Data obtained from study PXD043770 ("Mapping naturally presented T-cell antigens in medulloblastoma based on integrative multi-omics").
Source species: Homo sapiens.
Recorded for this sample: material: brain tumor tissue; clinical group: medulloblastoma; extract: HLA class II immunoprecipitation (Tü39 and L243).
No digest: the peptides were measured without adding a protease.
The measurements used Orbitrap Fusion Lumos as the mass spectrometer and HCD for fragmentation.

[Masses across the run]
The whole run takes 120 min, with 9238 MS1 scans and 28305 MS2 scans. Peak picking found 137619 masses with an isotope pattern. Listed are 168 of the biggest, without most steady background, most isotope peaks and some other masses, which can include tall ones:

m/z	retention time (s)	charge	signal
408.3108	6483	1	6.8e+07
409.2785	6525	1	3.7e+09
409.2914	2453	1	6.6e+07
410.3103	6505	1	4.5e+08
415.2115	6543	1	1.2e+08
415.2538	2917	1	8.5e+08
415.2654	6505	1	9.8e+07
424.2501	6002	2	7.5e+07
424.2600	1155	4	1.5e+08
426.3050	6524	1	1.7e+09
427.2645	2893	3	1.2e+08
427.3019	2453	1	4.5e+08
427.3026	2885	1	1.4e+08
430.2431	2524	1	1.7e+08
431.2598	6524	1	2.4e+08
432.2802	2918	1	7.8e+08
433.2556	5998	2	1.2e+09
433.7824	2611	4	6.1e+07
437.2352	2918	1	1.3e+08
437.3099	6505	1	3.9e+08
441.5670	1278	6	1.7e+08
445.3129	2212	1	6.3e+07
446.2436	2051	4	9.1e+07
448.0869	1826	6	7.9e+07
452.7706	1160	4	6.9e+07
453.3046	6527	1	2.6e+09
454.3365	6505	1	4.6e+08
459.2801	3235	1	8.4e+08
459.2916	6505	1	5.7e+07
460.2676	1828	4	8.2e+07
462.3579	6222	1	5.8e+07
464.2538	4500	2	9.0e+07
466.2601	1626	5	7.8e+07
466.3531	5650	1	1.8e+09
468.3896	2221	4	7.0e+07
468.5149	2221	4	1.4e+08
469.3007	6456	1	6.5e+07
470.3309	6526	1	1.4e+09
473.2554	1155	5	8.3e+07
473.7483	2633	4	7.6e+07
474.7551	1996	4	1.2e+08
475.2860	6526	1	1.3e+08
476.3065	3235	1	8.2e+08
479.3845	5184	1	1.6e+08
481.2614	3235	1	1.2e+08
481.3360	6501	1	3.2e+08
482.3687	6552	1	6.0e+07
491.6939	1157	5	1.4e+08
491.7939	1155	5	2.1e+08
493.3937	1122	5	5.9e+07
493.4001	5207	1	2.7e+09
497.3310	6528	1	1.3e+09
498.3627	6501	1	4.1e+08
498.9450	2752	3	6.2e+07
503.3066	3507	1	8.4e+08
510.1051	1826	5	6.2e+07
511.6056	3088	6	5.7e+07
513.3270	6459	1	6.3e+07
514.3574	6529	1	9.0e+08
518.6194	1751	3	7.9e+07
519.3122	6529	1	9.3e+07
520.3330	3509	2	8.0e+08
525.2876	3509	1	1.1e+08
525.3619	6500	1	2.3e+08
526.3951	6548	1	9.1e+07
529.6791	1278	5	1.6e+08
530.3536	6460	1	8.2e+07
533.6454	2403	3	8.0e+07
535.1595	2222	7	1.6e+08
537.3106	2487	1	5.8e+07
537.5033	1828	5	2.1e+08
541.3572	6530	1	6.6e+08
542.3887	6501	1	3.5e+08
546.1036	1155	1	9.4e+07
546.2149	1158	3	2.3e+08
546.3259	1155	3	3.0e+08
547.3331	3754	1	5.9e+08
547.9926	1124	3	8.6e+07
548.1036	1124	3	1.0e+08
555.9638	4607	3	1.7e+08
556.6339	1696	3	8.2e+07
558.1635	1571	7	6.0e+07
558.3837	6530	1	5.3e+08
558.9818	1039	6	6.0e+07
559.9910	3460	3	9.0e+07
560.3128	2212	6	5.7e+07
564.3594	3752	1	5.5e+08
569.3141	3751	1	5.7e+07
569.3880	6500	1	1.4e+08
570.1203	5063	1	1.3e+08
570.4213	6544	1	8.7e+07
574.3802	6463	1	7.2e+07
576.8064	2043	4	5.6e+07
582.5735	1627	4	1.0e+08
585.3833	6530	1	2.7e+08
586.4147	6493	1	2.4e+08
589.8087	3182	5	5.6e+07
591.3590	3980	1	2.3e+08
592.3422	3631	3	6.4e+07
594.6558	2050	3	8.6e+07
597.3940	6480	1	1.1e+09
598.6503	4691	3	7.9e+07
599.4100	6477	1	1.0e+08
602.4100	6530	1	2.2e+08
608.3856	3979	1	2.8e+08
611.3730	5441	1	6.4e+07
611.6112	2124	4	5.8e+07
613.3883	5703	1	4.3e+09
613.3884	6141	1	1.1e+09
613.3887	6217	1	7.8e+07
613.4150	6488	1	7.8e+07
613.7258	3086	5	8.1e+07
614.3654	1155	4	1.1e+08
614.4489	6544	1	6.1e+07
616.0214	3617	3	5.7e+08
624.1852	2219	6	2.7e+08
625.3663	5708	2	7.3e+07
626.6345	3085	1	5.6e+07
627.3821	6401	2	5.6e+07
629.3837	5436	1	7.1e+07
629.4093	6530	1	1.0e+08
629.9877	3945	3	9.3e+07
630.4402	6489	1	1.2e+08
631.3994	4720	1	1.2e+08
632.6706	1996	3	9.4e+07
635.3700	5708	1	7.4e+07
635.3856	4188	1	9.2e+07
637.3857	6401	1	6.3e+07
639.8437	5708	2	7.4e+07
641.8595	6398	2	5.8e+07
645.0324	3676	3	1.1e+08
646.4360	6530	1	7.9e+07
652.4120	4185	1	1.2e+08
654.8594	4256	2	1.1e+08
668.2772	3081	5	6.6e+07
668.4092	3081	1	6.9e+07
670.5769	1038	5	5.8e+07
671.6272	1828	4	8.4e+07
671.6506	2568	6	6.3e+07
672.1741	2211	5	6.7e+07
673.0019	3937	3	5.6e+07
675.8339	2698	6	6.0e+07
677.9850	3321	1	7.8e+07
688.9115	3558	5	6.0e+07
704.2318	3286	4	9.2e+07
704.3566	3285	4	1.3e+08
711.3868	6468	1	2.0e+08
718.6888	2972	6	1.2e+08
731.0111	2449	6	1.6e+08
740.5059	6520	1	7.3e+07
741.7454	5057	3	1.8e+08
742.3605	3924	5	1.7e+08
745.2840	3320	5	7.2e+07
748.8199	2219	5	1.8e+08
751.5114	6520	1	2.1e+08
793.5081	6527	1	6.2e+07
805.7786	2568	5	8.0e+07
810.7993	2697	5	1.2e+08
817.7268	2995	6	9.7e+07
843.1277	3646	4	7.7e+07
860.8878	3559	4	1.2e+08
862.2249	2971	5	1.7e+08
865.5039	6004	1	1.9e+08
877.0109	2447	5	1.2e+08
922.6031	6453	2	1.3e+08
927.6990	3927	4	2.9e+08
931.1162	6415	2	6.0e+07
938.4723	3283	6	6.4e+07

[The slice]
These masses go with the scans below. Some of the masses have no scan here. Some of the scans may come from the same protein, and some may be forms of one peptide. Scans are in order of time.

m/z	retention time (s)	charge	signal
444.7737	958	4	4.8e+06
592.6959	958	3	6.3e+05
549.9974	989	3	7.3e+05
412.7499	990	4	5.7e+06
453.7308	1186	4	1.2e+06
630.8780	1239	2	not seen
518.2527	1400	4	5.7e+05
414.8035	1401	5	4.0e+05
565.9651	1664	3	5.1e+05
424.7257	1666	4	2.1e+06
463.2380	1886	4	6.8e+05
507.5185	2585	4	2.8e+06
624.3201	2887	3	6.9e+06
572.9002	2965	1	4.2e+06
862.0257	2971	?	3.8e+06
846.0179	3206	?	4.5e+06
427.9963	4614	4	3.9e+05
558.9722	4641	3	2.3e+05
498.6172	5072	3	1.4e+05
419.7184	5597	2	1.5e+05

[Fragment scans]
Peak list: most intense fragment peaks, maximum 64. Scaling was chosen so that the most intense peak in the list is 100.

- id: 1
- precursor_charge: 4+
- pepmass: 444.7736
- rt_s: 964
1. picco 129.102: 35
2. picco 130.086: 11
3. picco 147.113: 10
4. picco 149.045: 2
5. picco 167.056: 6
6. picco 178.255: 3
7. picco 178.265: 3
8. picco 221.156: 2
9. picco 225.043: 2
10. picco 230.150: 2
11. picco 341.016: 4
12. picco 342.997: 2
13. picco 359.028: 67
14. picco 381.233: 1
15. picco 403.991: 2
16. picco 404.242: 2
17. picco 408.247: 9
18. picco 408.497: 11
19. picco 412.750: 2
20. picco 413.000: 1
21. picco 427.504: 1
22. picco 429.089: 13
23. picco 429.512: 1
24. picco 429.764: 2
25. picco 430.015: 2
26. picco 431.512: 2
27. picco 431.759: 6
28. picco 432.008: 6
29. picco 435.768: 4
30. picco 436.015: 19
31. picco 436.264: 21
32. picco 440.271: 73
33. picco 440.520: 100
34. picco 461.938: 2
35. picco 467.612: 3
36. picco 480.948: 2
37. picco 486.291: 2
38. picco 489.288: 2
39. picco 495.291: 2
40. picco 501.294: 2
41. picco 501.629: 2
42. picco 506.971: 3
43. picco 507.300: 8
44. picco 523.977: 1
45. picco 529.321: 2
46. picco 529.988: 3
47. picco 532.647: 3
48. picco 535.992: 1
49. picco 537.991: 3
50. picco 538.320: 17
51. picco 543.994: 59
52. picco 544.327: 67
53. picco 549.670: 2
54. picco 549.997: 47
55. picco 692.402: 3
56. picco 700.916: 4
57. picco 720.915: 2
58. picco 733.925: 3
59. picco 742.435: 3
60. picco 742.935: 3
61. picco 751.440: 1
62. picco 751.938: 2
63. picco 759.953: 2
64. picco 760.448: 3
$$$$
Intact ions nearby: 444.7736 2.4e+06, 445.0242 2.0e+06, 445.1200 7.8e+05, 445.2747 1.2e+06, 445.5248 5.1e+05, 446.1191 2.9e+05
Possible peptides:
1. KRRWMVRKMKTKK | 95%
Ion assignments: 147.113 y1 | 549.997 y12(3+) | 412.750 y12(4+) | 221.156 b3(2+) | 507.300 b7(2+) | 381.233 b8(3+) | 700.916 b10(2+) | 467.612 b10(3+) | 751.440 b11(2+) | 501.294 b11(3+) | 543.994 b12(3+) | 129.102 y1-18 | 130.086 y1-17 | 692.402 b10-17(2+) | 742.435 b11-18(2+) | 440.271 p-18(4+) | 440.520 p-17(4+) | 230.150 internal-KT | 489.288 internal-KMKT | 413.000 y12(4+) isotope | 501.629 b11(3+) isotope | 544.327 b12(3+) isotope | 742.935 b11-18(2+) isotope | 751.938 b11(2+) isotope

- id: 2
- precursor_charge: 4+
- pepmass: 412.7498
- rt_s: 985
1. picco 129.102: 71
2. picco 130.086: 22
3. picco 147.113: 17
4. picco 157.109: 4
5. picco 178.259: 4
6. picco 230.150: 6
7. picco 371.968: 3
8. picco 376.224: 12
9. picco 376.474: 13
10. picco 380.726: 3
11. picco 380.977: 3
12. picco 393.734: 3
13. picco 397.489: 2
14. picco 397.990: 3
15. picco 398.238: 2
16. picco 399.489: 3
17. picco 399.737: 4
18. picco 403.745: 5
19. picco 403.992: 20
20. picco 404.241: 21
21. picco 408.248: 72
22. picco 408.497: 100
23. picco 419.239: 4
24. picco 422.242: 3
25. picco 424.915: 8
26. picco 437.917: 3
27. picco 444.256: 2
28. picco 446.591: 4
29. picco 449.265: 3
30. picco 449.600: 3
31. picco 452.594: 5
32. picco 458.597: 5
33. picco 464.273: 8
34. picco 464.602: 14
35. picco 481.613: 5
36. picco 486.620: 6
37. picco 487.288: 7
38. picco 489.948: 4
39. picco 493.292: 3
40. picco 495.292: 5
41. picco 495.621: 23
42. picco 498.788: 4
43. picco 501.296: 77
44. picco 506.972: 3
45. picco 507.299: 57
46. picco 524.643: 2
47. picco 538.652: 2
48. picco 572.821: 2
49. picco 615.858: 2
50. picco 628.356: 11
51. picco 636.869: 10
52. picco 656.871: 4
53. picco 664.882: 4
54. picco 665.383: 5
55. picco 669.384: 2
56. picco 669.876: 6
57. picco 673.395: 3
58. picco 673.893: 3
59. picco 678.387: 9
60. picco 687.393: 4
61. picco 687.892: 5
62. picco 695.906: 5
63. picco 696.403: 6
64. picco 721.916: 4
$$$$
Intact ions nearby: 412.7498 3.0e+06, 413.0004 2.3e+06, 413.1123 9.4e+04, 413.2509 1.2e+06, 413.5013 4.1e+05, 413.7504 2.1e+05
Relative to scan 1, the neutral mass is about 128.10 Da lighter. Shared peaks include that scan's y1. Shifted by that mass, divided by the ion's charge: scan 1's b3(2+) to 157.109 (b2(2+) here), b10(2+) to 636.869 (b9(2+) here), b10(3+) to 424.915 (b9(3+) here), b11(2+) to 687.393 (b10(2+) here), b11(3+) to 458.597 (b10(3+) here).
Possible peptides:
1. RRWMVRKMKTKK | 95%
Ion assignments: 147.113 y1 | 157.109 b2(2+) | 507.299 b7(2+) | 572.821 b8(2+) | 636.869 b9(2+) | 424.915 b9(3+) | 687.393 b10(2+) | 458.597 b10(3+) | 501.296 b11(3+) | 129.102 y1-18 | 130.086 y1-17 | 498.788 b7-17(2+) | 628.356 b9-17(2+) | 678.387 b10-18(2+) | 408.248 p-18(4+) | 408.497 p-17(4+) | 230.150 internal-KT | 687.892 b10(2+) isotope

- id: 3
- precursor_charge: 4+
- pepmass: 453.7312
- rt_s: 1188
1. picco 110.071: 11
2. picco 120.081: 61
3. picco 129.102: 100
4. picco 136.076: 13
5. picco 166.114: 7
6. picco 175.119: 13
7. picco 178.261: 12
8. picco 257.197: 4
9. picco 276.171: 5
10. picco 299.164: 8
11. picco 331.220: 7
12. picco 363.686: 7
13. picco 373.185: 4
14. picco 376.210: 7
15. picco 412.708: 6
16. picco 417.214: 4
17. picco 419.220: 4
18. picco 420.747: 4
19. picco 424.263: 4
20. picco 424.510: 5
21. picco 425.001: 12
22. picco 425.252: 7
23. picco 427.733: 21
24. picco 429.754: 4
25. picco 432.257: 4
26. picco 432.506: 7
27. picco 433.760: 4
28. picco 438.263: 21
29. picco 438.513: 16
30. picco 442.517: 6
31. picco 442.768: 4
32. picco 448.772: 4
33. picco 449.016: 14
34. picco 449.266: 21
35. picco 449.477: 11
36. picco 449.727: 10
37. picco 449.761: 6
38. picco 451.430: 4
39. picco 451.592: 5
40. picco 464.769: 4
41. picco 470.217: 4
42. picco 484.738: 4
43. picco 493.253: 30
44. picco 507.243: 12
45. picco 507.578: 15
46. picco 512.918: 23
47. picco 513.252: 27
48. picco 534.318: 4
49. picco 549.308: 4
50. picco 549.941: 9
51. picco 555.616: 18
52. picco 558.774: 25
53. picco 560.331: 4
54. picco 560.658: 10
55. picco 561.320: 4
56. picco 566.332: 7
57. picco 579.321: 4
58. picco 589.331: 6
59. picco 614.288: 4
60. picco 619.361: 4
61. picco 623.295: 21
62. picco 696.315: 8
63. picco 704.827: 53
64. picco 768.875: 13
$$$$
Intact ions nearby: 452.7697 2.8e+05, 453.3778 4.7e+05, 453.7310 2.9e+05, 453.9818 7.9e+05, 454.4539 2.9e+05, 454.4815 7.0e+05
Possible peptides:
1. FKKYEMMKEHERR | 99%
Ion assignments: 175.119 y1 | 331.220 y2 | 166.114 y2(2+) | 299.164 y4(2+) | 363.686 y5(2+) | 427.733 y6(2+) | 493.253 y7(2+) | 558.774 y8(2+) | 623.295 y9(2+) | 704.827 y10(2+) | 470.217 y10(3+) | 768.875 y11(2+) | 512.918 y11(3+) | 555.616 y12(3+) | 276.171 b2 | 419.220 y6-17(2+) | 484.738 y7-17(2+) | 614.288 y9-18(2+) | 696.315 y10-17(2+) | 449.477 p-17(4+) | 257.197 internal-KK | 110.071 immonium H | 120.081 immonium F | 136.076 immonium Y | 449.727 p-17(4+) isotope | 513.252 y11(3+) isotope

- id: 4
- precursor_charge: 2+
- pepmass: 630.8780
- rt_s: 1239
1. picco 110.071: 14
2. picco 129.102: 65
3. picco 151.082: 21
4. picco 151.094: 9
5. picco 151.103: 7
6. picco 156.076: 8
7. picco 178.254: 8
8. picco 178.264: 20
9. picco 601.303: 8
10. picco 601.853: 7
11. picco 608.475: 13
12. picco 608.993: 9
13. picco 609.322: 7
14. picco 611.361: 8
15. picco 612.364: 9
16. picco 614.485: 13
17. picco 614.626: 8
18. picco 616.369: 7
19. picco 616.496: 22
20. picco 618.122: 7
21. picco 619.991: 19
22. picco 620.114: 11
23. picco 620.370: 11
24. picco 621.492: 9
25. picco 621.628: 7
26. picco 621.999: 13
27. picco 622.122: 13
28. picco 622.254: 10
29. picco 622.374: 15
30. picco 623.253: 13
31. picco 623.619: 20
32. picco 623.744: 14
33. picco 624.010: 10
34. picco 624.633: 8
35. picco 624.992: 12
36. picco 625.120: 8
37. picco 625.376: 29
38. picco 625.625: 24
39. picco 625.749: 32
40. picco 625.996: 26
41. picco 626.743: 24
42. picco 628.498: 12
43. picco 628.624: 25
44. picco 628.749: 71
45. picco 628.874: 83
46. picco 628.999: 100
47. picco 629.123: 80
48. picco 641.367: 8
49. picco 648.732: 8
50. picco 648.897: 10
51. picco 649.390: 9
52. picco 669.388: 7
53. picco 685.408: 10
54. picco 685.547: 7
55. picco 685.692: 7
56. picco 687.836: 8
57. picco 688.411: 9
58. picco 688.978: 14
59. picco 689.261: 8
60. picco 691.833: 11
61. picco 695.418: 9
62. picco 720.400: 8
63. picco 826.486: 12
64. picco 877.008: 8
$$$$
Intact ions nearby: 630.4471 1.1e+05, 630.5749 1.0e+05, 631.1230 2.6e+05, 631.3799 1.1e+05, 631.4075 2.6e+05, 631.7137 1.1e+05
Possible peptides: not identified

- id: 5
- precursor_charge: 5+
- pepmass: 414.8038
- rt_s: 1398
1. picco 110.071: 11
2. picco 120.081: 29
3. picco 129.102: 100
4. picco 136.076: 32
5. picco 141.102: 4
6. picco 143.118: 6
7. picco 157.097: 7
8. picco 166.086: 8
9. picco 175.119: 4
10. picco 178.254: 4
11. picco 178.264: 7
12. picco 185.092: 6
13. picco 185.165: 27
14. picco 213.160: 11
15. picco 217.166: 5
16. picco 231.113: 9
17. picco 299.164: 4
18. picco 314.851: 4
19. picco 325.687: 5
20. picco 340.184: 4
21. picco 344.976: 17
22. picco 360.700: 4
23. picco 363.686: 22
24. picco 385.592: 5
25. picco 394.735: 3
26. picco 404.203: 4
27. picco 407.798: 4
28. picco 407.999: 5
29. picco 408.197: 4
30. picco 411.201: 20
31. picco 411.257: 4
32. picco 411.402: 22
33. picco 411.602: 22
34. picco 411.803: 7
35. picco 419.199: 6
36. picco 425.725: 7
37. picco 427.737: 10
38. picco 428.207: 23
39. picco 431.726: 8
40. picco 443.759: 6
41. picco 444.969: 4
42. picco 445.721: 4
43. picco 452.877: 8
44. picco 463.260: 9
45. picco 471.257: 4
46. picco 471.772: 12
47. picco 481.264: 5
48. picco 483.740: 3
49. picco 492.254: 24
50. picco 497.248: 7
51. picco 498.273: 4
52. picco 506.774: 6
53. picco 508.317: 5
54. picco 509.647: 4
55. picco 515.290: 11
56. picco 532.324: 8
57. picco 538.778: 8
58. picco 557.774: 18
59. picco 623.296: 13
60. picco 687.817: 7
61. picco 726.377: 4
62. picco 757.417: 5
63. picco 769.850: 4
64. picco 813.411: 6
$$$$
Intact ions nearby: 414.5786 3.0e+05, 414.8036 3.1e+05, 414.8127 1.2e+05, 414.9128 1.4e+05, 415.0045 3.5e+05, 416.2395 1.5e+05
Possible peptides:
1. EFKKYEMMKEHERRE | 90%
Ion assignments: 363.686 y5(2+) | 428.207 y6(2+) | 492.254 y7(2+) | 557.774 y8(2+) | 623.296 y9(2+) | 687.817 y10(2+) | 419.199 y6-18(2+) | 483.740 y7-17(2+) | 404.203 b6-18(2+) | 411.201 p-18(5+) | 411.402 p-17(5+) | 110.071 immonium H | 120.081 immonium F | 136.076 immonium Y | 411.602 p-17(5+) isotope | 411.803 p-17(5+) 2nd isotope

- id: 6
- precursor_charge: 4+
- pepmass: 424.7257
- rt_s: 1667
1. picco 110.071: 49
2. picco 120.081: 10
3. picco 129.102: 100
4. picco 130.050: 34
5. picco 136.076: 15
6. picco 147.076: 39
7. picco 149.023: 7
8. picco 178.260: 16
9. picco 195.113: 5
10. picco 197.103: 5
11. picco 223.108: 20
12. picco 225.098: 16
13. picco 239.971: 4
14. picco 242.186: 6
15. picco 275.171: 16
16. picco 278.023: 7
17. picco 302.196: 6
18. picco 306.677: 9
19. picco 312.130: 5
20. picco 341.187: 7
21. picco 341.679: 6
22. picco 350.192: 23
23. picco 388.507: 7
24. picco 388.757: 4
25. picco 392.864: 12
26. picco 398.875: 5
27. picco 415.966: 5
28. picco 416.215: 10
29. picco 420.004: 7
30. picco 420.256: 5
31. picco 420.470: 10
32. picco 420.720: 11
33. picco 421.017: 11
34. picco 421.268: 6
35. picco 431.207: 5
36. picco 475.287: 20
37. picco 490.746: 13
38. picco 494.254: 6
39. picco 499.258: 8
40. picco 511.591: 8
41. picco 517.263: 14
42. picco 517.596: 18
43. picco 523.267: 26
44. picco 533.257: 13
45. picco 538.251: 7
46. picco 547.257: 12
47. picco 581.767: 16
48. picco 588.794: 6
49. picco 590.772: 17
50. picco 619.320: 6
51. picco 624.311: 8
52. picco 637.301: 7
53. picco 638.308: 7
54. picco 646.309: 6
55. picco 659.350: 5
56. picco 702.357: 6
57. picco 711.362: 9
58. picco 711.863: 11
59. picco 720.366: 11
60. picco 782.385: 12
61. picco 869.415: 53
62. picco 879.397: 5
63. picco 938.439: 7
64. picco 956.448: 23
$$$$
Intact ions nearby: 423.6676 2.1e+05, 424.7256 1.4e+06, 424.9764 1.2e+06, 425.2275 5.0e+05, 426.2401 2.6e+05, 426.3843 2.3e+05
Possible peptides:
1. KSYIRAYDSHSLKQ | 99%
Ion assignments: 147.076 y1 | 275.171 y2 | 475.287 y4 | 306.677 y5(2+) | 350.192 y6(2+) | 659.350 y11(2+) | 494.254 y12(3+) | 523.267 y13(3+) | 499.258 b8(2+) | 711.362 b12(2+) | 130.050 y1-17 | 341.187 y6-18(2+) | 341.679 y6-17(2+) | 490.746 b8-17(2+) | 646.309 b11-17(2+) | 702.357 b12-18(2+) | 420.470 p-17(4+) | 312.130 internal-SHS | 110.071 immonium H | 136.076 immonium Y | 420.720 p-17(4+) isotope | 711.863 b12(2+) isotope

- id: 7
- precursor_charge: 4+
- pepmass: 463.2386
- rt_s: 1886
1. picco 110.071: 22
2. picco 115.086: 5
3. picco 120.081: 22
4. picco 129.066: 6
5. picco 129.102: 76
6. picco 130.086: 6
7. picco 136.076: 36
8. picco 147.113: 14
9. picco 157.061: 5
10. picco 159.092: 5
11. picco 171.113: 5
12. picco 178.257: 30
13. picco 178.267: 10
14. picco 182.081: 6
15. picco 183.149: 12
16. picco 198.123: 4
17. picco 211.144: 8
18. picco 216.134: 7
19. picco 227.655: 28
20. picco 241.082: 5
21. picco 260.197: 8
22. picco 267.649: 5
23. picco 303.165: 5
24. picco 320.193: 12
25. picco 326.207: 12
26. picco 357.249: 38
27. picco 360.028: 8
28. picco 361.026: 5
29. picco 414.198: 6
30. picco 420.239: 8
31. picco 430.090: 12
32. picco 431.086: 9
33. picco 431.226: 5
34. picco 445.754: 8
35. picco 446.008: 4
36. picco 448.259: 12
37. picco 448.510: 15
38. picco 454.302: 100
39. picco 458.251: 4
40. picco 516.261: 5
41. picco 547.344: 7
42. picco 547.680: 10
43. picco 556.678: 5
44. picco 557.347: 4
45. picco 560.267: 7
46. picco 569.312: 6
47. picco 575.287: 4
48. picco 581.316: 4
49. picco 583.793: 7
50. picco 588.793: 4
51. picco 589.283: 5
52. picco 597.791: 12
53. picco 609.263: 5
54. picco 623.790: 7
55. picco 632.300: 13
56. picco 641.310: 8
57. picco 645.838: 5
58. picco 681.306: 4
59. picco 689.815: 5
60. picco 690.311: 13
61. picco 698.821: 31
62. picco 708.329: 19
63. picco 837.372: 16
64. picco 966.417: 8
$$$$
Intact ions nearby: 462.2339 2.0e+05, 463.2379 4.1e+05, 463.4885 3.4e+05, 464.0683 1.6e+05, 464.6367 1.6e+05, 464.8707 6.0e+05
Possible peptides:
1. KSSQEEVRSYSDPPLK | 99%
Ion assignments: 147.113 y1 | 260.197 y2 | 357.249 y3 | 454.302 y4 | 227.655 y4(2+) | 581.316 y10(2+) | 645.838 y11(2+) | 216.134 b2 | 303.165 b3 | 431.226 b4 | 560.267 b5 | 516.261 b9(2+) | 597.791 b10(2+) | 641.310 b11(2+) | 698.821 b12(2+) | 129.102 y1-18 | 130.086 y1-17 | 198.123 b2-18 | 414.198 b4-17 | 589.283 b10-17(2+) | 632.300 b11-18(2+) | 689.815 b12-18(2+) | 690.311 b12-17(2+) | 183.149 internal-PL-28 | 211.144 internal-PL | 136.076 immonium Y

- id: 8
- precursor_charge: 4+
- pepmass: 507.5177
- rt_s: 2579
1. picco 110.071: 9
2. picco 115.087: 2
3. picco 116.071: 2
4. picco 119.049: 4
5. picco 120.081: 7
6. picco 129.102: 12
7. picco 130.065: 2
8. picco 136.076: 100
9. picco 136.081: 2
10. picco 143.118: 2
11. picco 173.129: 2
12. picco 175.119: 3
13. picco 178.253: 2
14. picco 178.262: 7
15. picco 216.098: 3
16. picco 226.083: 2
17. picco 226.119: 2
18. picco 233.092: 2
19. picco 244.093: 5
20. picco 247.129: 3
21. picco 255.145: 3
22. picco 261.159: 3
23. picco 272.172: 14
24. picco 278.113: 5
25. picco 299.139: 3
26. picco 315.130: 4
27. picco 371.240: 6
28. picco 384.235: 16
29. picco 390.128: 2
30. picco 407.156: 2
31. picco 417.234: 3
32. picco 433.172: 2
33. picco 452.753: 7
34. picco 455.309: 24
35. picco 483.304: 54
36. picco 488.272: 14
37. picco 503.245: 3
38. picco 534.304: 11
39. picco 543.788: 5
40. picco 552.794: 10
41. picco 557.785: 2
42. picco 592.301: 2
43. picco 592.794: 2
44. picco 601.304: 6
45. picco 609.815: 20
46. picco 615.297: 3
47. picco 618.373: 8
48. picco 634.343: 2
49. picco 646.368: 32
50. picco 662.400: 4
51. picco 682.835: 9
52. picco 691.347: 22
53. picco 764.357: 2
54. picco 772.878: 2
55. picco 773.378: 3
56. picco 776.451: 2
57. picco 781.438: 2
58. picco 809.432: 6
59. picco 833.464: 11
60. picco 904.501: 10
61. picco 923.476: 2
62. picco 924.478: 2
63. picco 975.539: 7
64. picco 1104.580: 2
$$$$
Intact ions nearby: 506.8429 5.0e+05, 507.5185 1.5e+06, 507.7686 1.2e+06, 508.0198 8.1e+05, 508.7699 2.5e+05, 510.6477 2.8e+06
Possible peptides:
1. RINVYYNEAAGNKYVPR | 99%
Ion assignments: 175.119 y1 | 272.172 y2 | 371.240 y3 | 534.304 y4 | 662.400 y5 | 833.464 y7 | 417.234 y7(2+) | 904.501 y8 | 452.753 y8(2+) | 975.539 y9 | 488.272 y9(2+) | 1104.580 y10 | 552.794 y10(2+) | 609.815 y11(2+) | 691.347 y12(2+) | 772.878 y13(2+) | 384.235 b3 | 483.304 b4 | 646.368 b5 | 809.432 b6 | 923.476 b7 | 255.145 y2-17 | 543.788 y10-18(2+) | 601.304 y11-17(2+) | 682.835 y12-17(2+) | 455.309 a4 | 618.373 a5 | 781.438 a6 | 216.098 internal-NE-28 | 226.083 internal-NE-18 | 244.093 internal-NE | 278.113 internal-YN | 315.130 internal-NEA | 407.156 internal-YNE | 136.076 immonium Y | 773.378 y13(2+) isotope | 924.478 b7 isotope

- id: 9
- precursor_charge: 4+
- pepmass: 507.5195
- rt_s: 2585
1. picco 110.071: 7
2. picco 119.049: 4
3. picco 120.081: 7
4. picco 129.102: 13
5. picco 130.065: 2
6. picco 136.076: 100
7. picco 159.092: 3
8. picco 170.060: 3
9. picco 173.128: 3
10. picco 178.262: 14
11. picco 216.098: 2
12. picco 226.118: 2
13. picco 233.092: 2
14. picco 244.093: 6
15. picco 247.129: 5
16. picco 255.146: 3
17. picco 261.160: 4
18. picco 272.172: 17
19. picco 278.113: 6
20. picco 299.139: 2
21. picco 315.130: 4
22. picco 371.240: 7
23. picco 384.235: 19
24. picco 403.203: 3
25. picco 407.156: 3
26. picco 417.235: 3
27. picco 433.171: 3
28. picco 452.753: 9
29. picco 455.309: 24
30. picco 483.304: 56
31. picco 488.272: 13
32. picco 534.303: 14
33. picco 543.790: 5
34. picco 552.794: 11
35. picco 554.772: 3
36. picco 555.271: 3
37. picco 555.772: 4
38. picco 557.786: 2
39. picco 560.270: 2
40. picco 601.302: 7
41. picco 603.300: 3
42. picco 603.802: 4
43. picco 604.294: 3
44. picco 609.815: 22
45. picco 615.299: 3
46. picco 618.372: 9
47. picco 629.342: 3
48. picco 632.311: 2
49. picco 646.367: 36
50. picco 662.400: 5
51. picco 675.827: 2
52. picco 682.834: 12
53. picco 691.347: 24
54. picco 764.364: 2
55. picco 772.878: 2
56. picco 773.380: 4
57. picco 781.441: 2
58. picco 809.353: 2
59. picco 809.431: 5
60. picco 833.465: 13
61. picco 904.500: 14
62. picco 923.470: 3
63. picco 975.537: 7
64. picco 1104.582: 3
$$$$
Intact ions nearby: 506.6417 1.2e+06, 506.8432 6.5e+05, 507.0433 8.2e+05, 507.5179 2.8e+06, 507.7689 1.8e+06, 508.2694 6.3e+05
The same precursor as scan 8 and at about the same time. Shared peaks include scan 8's y8(2+), y9, y9(2+), y10, y10(2+), y11(2+), y12(2+) and y13(2+).
Possible peptides:
1. RINVYYNEAAGNKYVPR | 99%
Ion assignments: 272.172 y2 | 371.240 y3 | 534.303 y4 | 662.400 y5 | 833.465 y7 | 417.235 y7(2+) | 904.500 y8 | 452.753 y8(2+) | 975.537 y9 | 488.272 y9(2+) | 1104.582 y10 | 552.794 y10(2+) | 609.815 y11(2+) | 691.347 y12(2+) | 772.878 y13(2+) | 384.235 b3 | 483.304 b4 | 646.367 b5 | 809.431 b6 | 923.470 b7 | 255.146 y2-17 | 543.790 y10-18(2+) | 601.302 y11-17(2+) | 682.834 y12-17(2+) | 764.364 y13-17(2+) | 629.342 b5-17 | 455.309 a4 | 618.372 a5 | 781.441 a6 | 216.098 internal-NE-28 | 244.093 internal-NE | 278.113 internal-YN | 315.130 internal-NEA | 407.156 internal-YNE | 136.076 immonium Y | 773.380 y13(2+) isotope

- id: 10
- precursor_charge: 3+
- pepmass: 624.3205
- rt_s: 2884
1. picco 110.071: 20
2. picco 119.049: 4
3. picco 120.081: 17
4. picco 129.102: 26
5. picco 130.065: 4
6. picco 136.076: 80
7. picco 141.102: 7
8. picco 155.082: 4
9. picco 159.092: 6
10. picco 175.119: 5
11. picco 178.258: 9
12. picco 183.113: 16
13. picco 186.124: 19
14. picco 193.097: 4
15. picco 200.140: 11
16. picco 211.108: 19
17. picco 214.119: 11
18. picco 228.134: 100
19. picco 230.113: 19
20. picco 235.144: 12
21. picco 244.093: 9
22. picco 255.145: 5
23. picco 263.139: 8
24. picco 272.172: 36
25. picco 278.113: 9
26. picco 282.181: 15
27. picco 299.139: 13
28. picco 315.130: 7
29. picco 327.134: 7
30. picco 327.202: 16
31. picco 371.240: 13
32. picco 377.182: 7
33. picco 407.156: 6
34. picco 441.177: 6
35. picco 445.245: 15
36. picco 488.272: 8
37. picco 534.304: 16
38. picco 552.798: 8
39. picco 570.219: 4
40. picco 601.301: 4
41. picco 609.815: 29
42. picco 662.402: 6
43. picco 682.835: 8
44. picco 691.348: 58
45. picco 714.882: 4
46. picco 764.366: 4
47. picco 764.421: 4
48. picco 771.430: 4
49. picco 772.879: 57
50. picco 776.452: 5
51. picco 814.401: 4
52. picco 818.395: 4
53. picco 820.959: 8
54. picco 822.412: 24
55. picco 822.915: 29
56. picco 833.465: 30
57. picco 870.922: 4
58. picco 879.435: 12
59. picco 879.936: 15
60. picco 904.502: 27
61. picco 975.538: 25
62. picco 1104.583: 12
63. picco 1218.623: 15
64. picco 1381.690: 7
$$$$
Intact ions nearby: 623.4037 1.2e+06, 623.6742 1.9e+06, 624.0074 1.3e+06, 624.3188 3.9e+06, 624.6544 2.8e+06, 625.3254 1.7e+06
Against scan 8, the neutral mass is about 156.10 Da lighter. Recurring here: scan 8's y8, y9, y9(2+), y10, y10(2+), y11(2+), y12(2+) and y13(2+). Moved by the same mass: scan 8's b3 to 228.134 (b2 here), b4 to 327.202 (b3 here).
Possible peptides:
1. INVYYNEAAGNKYVPR | 99%
Ion assignments: 175.119 y1 | 272.172 y2 | 371.240 y3 | 186.124 y3(2+) | 534.304 y4 | 662.402 y5 | 833.465 y7 | 904.502 y8 | 975.538 y9 | 488.272 y9(2+) | 1104.583 y10 | 552.798 y10(2+) | 1218.623 y11 | 609.815 y11(2+) | 1381.690 y12 | 691.348 y12(2+) | 772.879 y13(2+) | 822.412 y14(2+) | 879.435 y15(2+) | 228.134 b2 | 327.202 b3 | 255.145 y2-17 | 601.301 y11-17(2+) | 682.835 y12-17(2+) | 764.366 y13-17(2+) | 870.922 y15-17(2+) | 211.108 b2-17 | 200.140 a2 | 214.119 internal-NV | 235.144 internal-VY-28 | 244.093 internal-NE | 263.139 internal-VY | 278.113 internal-YN | 299.139 internal-YY-28 | 315.130 internal-NEA | 327.134 internal-YY | 377.182 internal-NVY | 407.156 internal-YNE | 441.177 internal-YYN | 570.219 internal-YYNE | 136.076 immonium Y | 822.915 y14(2+) isotope | 879.936 y15(2+) isotope

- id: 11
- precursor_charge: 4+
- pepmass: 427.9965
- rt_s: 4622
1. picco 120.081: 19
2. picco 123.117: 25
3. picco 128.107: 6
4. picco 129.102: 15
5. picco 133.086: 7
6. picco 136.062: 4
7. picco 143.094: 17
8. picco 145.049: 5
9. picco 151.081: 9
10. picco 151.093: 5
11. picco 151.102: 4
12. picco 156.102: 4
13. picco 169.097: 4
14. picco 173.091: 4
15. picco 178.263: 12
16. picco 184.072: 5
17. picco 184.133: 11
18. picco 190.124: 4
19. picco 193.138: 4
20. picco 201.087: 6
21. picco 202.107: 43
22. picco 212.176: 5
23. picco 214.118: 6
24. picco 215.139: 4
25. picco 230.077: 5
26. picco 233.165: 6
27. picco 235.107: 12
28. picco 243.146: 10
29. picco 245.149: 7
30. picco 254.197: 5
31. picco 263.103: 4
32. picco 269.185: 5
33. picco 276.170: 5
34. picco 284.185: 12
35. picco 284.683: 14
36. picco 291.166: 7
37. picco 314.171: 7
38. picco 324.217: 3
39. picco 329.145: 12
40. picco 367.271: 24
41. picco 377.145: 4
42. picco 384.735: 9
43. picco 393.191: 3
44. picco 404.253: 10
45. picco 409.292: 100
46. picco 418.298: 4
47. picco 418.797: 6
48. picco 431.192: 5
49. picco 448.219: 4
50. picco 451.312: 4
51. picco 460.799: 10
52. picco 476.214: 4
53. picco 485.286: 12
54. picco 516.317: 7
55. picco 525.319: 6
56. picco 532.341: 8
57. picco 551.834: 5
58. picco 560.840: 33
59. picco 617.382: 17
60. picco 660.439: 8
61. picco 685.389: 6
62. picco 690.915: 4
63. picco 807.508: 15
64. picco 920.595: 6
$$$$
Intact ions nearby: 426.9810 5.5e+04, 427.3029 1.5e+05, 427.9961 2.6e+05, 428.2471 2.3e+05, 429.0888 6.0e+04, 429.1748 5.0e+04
Possible peptides:
1. VNDFLAEIFKKIGSK | 99%
Ion assignments: 291.166 y3 | 404.253 y4 | 532.341 y5 | 660.439 y6 | 807.508 y7 | 920.595 y8 | 460.799 y8(2+) | 525.319 y9(2+) | 560.840 y10(2+) | 617.382 y11(2+) | 690.915 y12(2+) | 214.118 b2 | 329.145 b3 | 476.214 b4 | 129.102 y1-18 | 516.317 y9-18(2+) | 551.834 y10-18(2+) | 448.219 a4 | 314.171 internal-LAE | 377.145 internal-NDF | 120.081 immonium F

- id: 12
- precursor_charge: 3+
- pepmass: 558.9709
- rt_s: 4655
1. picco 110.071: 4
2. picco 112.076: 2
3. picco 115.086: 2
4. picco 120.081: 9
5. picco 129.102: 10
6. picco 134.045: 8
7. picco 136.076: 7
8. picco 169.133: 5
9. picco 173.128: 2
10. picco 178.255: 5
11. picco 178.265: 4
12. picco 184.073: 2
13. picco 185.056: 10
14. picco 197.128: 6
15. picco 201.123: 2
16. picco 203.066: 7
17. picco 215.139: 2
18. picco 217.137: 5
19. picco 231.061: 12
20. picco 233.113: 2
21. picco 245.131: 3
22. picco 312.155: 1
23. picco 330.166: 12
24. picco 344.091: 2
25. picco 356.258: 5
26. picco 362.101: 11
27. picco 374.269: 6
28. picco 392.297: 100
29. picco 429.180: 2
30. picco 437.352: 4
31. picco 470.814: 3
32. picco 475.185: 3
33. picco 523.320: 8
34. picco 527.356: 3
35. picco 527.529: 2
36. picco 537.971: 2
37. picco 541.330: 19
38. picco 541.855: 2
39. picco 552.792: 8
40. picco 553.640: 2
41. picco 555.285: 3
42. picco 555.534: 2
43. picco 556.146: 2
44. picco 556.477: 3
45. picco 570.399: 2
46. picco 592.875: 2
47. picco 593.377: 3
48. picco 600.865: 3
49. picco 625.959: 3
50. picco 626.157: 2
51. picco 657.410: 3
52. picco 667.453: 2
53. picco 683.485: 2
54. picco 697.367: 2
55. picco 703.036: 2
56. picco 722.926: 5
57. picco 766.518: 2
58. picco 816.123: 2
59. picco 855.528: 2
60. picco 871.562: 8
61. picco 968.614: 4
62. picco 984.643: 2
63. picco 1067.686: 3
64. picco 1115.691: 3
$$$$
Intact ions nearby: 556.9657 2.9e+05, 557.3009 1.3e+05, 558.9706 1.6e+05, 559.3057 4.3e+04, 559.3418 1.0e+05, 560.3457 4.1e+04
Possible peptides:
1. DDMISTLKKISIPVD | 90%
Ion assignments: 134.045 y1 | 233.113 y2 | 330.166 y3 | 600.865 y11(2+) | 657.410 y12(2+) | 722.926 y13(2+) | 231.061 b2 | 362.101 b3 | 475.185 b4 | 312.155 y3-18 | 344.091 b3-18 | 203.066 a2

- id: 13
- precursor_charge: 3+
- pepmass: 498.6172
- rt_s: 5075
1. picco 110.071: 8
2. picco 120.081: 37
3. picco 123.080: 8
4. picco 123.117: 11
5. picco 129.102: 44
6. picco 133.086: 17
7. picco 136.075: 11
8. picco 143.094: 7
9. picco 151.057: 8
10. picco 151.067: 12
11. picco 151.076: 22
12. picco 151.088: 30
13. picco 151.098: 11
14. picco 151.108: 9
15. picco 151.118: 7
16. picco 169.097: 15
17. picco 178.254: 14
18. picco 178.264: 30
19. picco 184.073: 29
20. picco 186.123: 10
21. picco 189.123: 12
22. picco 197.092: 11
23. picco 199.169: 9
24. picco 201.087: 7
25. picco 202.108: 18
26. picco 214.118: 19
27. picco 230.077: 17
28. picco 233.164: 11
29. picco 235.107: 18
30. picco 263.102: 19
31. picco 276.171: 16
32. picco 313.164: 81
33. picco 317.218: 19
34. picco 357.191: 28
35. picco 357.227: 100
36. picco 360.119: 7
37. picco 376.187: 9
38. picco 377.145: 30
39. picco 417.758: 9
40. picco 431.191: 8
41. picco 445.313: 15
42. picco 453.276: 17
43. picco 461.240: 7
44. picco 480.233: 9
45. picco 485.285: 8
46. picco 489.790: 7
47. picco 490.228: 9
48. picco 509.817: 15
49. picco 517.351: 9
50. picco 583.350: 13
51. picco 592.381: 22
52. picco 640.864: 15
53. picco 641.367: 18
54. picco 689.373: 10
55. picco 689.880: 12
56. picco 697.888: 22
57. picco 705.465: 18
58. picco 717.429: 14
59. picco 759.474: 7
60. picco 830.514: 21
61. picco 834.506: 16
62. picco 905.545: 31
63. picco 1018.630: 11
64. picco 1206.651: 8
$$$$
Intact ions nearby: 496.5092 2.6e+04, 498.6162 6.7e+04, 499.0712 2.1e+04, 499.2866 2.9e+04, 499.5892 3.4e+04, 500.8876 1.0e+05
Against scan 11, the neutral mass is about 215.13 Da lighter. The peaks in common include that scan's b2. Shifted by that mass: that scan's y4 to 189.123 (y2 here), y5 to 317.218 (y3 here), y6 to 445.313 (y4 here), y7 to 592.381 (y5 here), y8 to 705.465 (y6 here).
Possible peptides:
1. VNDFLAEIFKKIG | 99%
Ion assignments: 189.123 y2 | 317.218 y3 | 445.313 y4 | 592.381 y5 | 705.465 y6 | 834.506 y7 | 417.758 y7(2+) | 905.545 y8 | 453.276 y8(2+) | 1018.630 y9 | 509.817 y9(2+) | 583.350 y10(2+) | 640.864 y11(2+) | 697.888 y12(2+) | 214.118 b2 | 689.373 y12-17(2+) | 197.092 b2-17 | 186.123 a2 | 376.187 internal-DFL | 377.145 internal-NDF | 461.240 internal-FLAE | 490.228 internal-NDFL | 517.351 internal-IFKK | 120.081 immonium F | 641.367 y11(2+) isotope | 689.880 y12-17(2+) isotope

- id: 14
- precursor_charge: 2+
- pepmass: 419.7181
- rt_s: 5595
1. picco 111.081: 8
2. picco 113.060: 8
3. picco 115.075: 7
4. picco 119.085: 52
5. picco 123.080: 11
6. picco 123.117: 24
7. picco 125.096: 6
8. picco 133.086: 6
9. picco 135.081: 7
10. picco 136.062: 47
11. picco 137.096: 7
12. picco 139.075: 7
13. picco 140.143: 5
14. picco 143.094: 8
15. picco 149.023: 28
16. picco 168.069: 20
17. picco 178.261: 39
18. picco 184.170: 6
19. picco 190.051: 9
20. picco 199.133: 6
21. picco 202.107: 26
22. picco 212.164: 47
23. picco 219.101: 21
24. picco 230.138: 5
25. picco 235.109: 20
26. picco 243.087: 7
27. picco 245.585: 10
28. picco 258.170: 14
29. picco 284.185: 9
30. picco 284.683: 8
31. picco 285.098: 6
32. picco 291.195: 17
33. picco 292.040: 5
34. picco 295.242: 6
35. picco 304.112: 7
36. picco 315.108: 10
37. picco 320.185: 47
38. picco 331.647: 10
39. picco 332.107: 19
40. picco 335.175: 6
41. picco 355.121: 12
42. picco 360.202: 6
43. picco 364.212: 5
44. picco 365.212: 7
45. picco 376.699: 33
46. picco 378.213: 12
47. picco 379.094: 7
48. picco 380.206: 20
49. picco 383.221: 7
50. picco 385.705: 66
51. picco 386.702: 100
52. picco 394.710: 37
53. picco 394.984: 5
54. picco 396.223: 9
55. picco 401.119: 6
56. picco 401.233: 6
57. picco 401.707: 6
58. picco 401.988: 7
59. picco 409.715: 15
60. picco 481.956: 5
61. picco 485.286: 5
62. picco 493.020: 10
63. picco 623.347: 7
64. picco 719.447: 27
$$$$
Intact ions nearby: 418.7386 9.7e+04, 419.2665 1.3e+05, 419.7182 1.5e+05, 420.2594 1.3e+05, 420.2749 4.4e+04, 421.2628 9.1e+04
Possible peptides: not identified

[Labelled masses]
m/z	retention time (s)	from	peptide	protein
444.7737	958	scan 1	KRRWMVRKMKTKK	NOL7
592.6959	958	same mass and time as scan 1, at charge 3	KRRWMVRKMKTKK	NOL7
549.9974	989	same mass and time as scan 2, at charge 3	RRWMVRKMKTKK	NOL7
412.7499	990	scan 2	RRWMVRKMKTKK	NOL7
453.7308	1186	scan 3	FKKYEMMKEHERR	NUCB2
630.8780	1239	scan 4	unassigned	-
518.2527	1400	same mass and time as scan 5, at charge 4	EFKKYEMMKEHERRE	NUCB2
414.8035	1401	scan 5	EFKKYEMMKEHERRE	NUCB2
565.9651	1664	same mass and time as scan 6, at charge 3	KSYIRAYDSHSLKQ	DDX18
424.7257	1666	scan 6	KSYIRAYDSHSLKQ	DDX18
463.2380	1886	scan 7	KSSQEEVRSYSDPPLK	HNRNPF
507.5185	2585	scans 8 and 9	RINVYYNEAAGNKYVPR	TUBB2A
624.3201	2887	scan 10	INVYYNEAAGNKYVPR	TUBB2A
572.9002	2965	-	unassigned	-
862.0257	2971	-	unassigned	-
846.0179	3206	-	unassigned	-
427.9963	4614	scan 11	VNDFLAEIFKKIGSK	CKAP5
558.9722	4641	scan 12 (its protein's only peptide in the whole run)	DDMISTLKKISIPVD	CCT3 (rests on one peptide)
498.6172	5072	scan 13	VNDFLAEIFKKIG	CKAP5
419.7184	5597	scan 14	unassigned	-

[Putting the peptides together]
- Scans 1 and 2: 2 peptides of U3 small nucleolar RNA-associated protein NOL7 (NOL7, Q9UMY1). These scans cover residues 245-257 of its 257 residues.
- Scans 3 and 5: 2 peptides of Nucleobindin-2 (NUCB2, P80303). These scans cover residues 176-190 of its 420 residues.
- Scans 8, 9 and 10: 2 peptides of Tubulin beta-2A chain (TUBB2A, Q13885). These scans cover residues 46-62 of its 445 residues.
- Scans 11 and 13: 2 peptides of Cytoskeleton-associated protein 5 (CKAP5, Q14008). These scans cover residues 1829-1843 of its 2032 residues.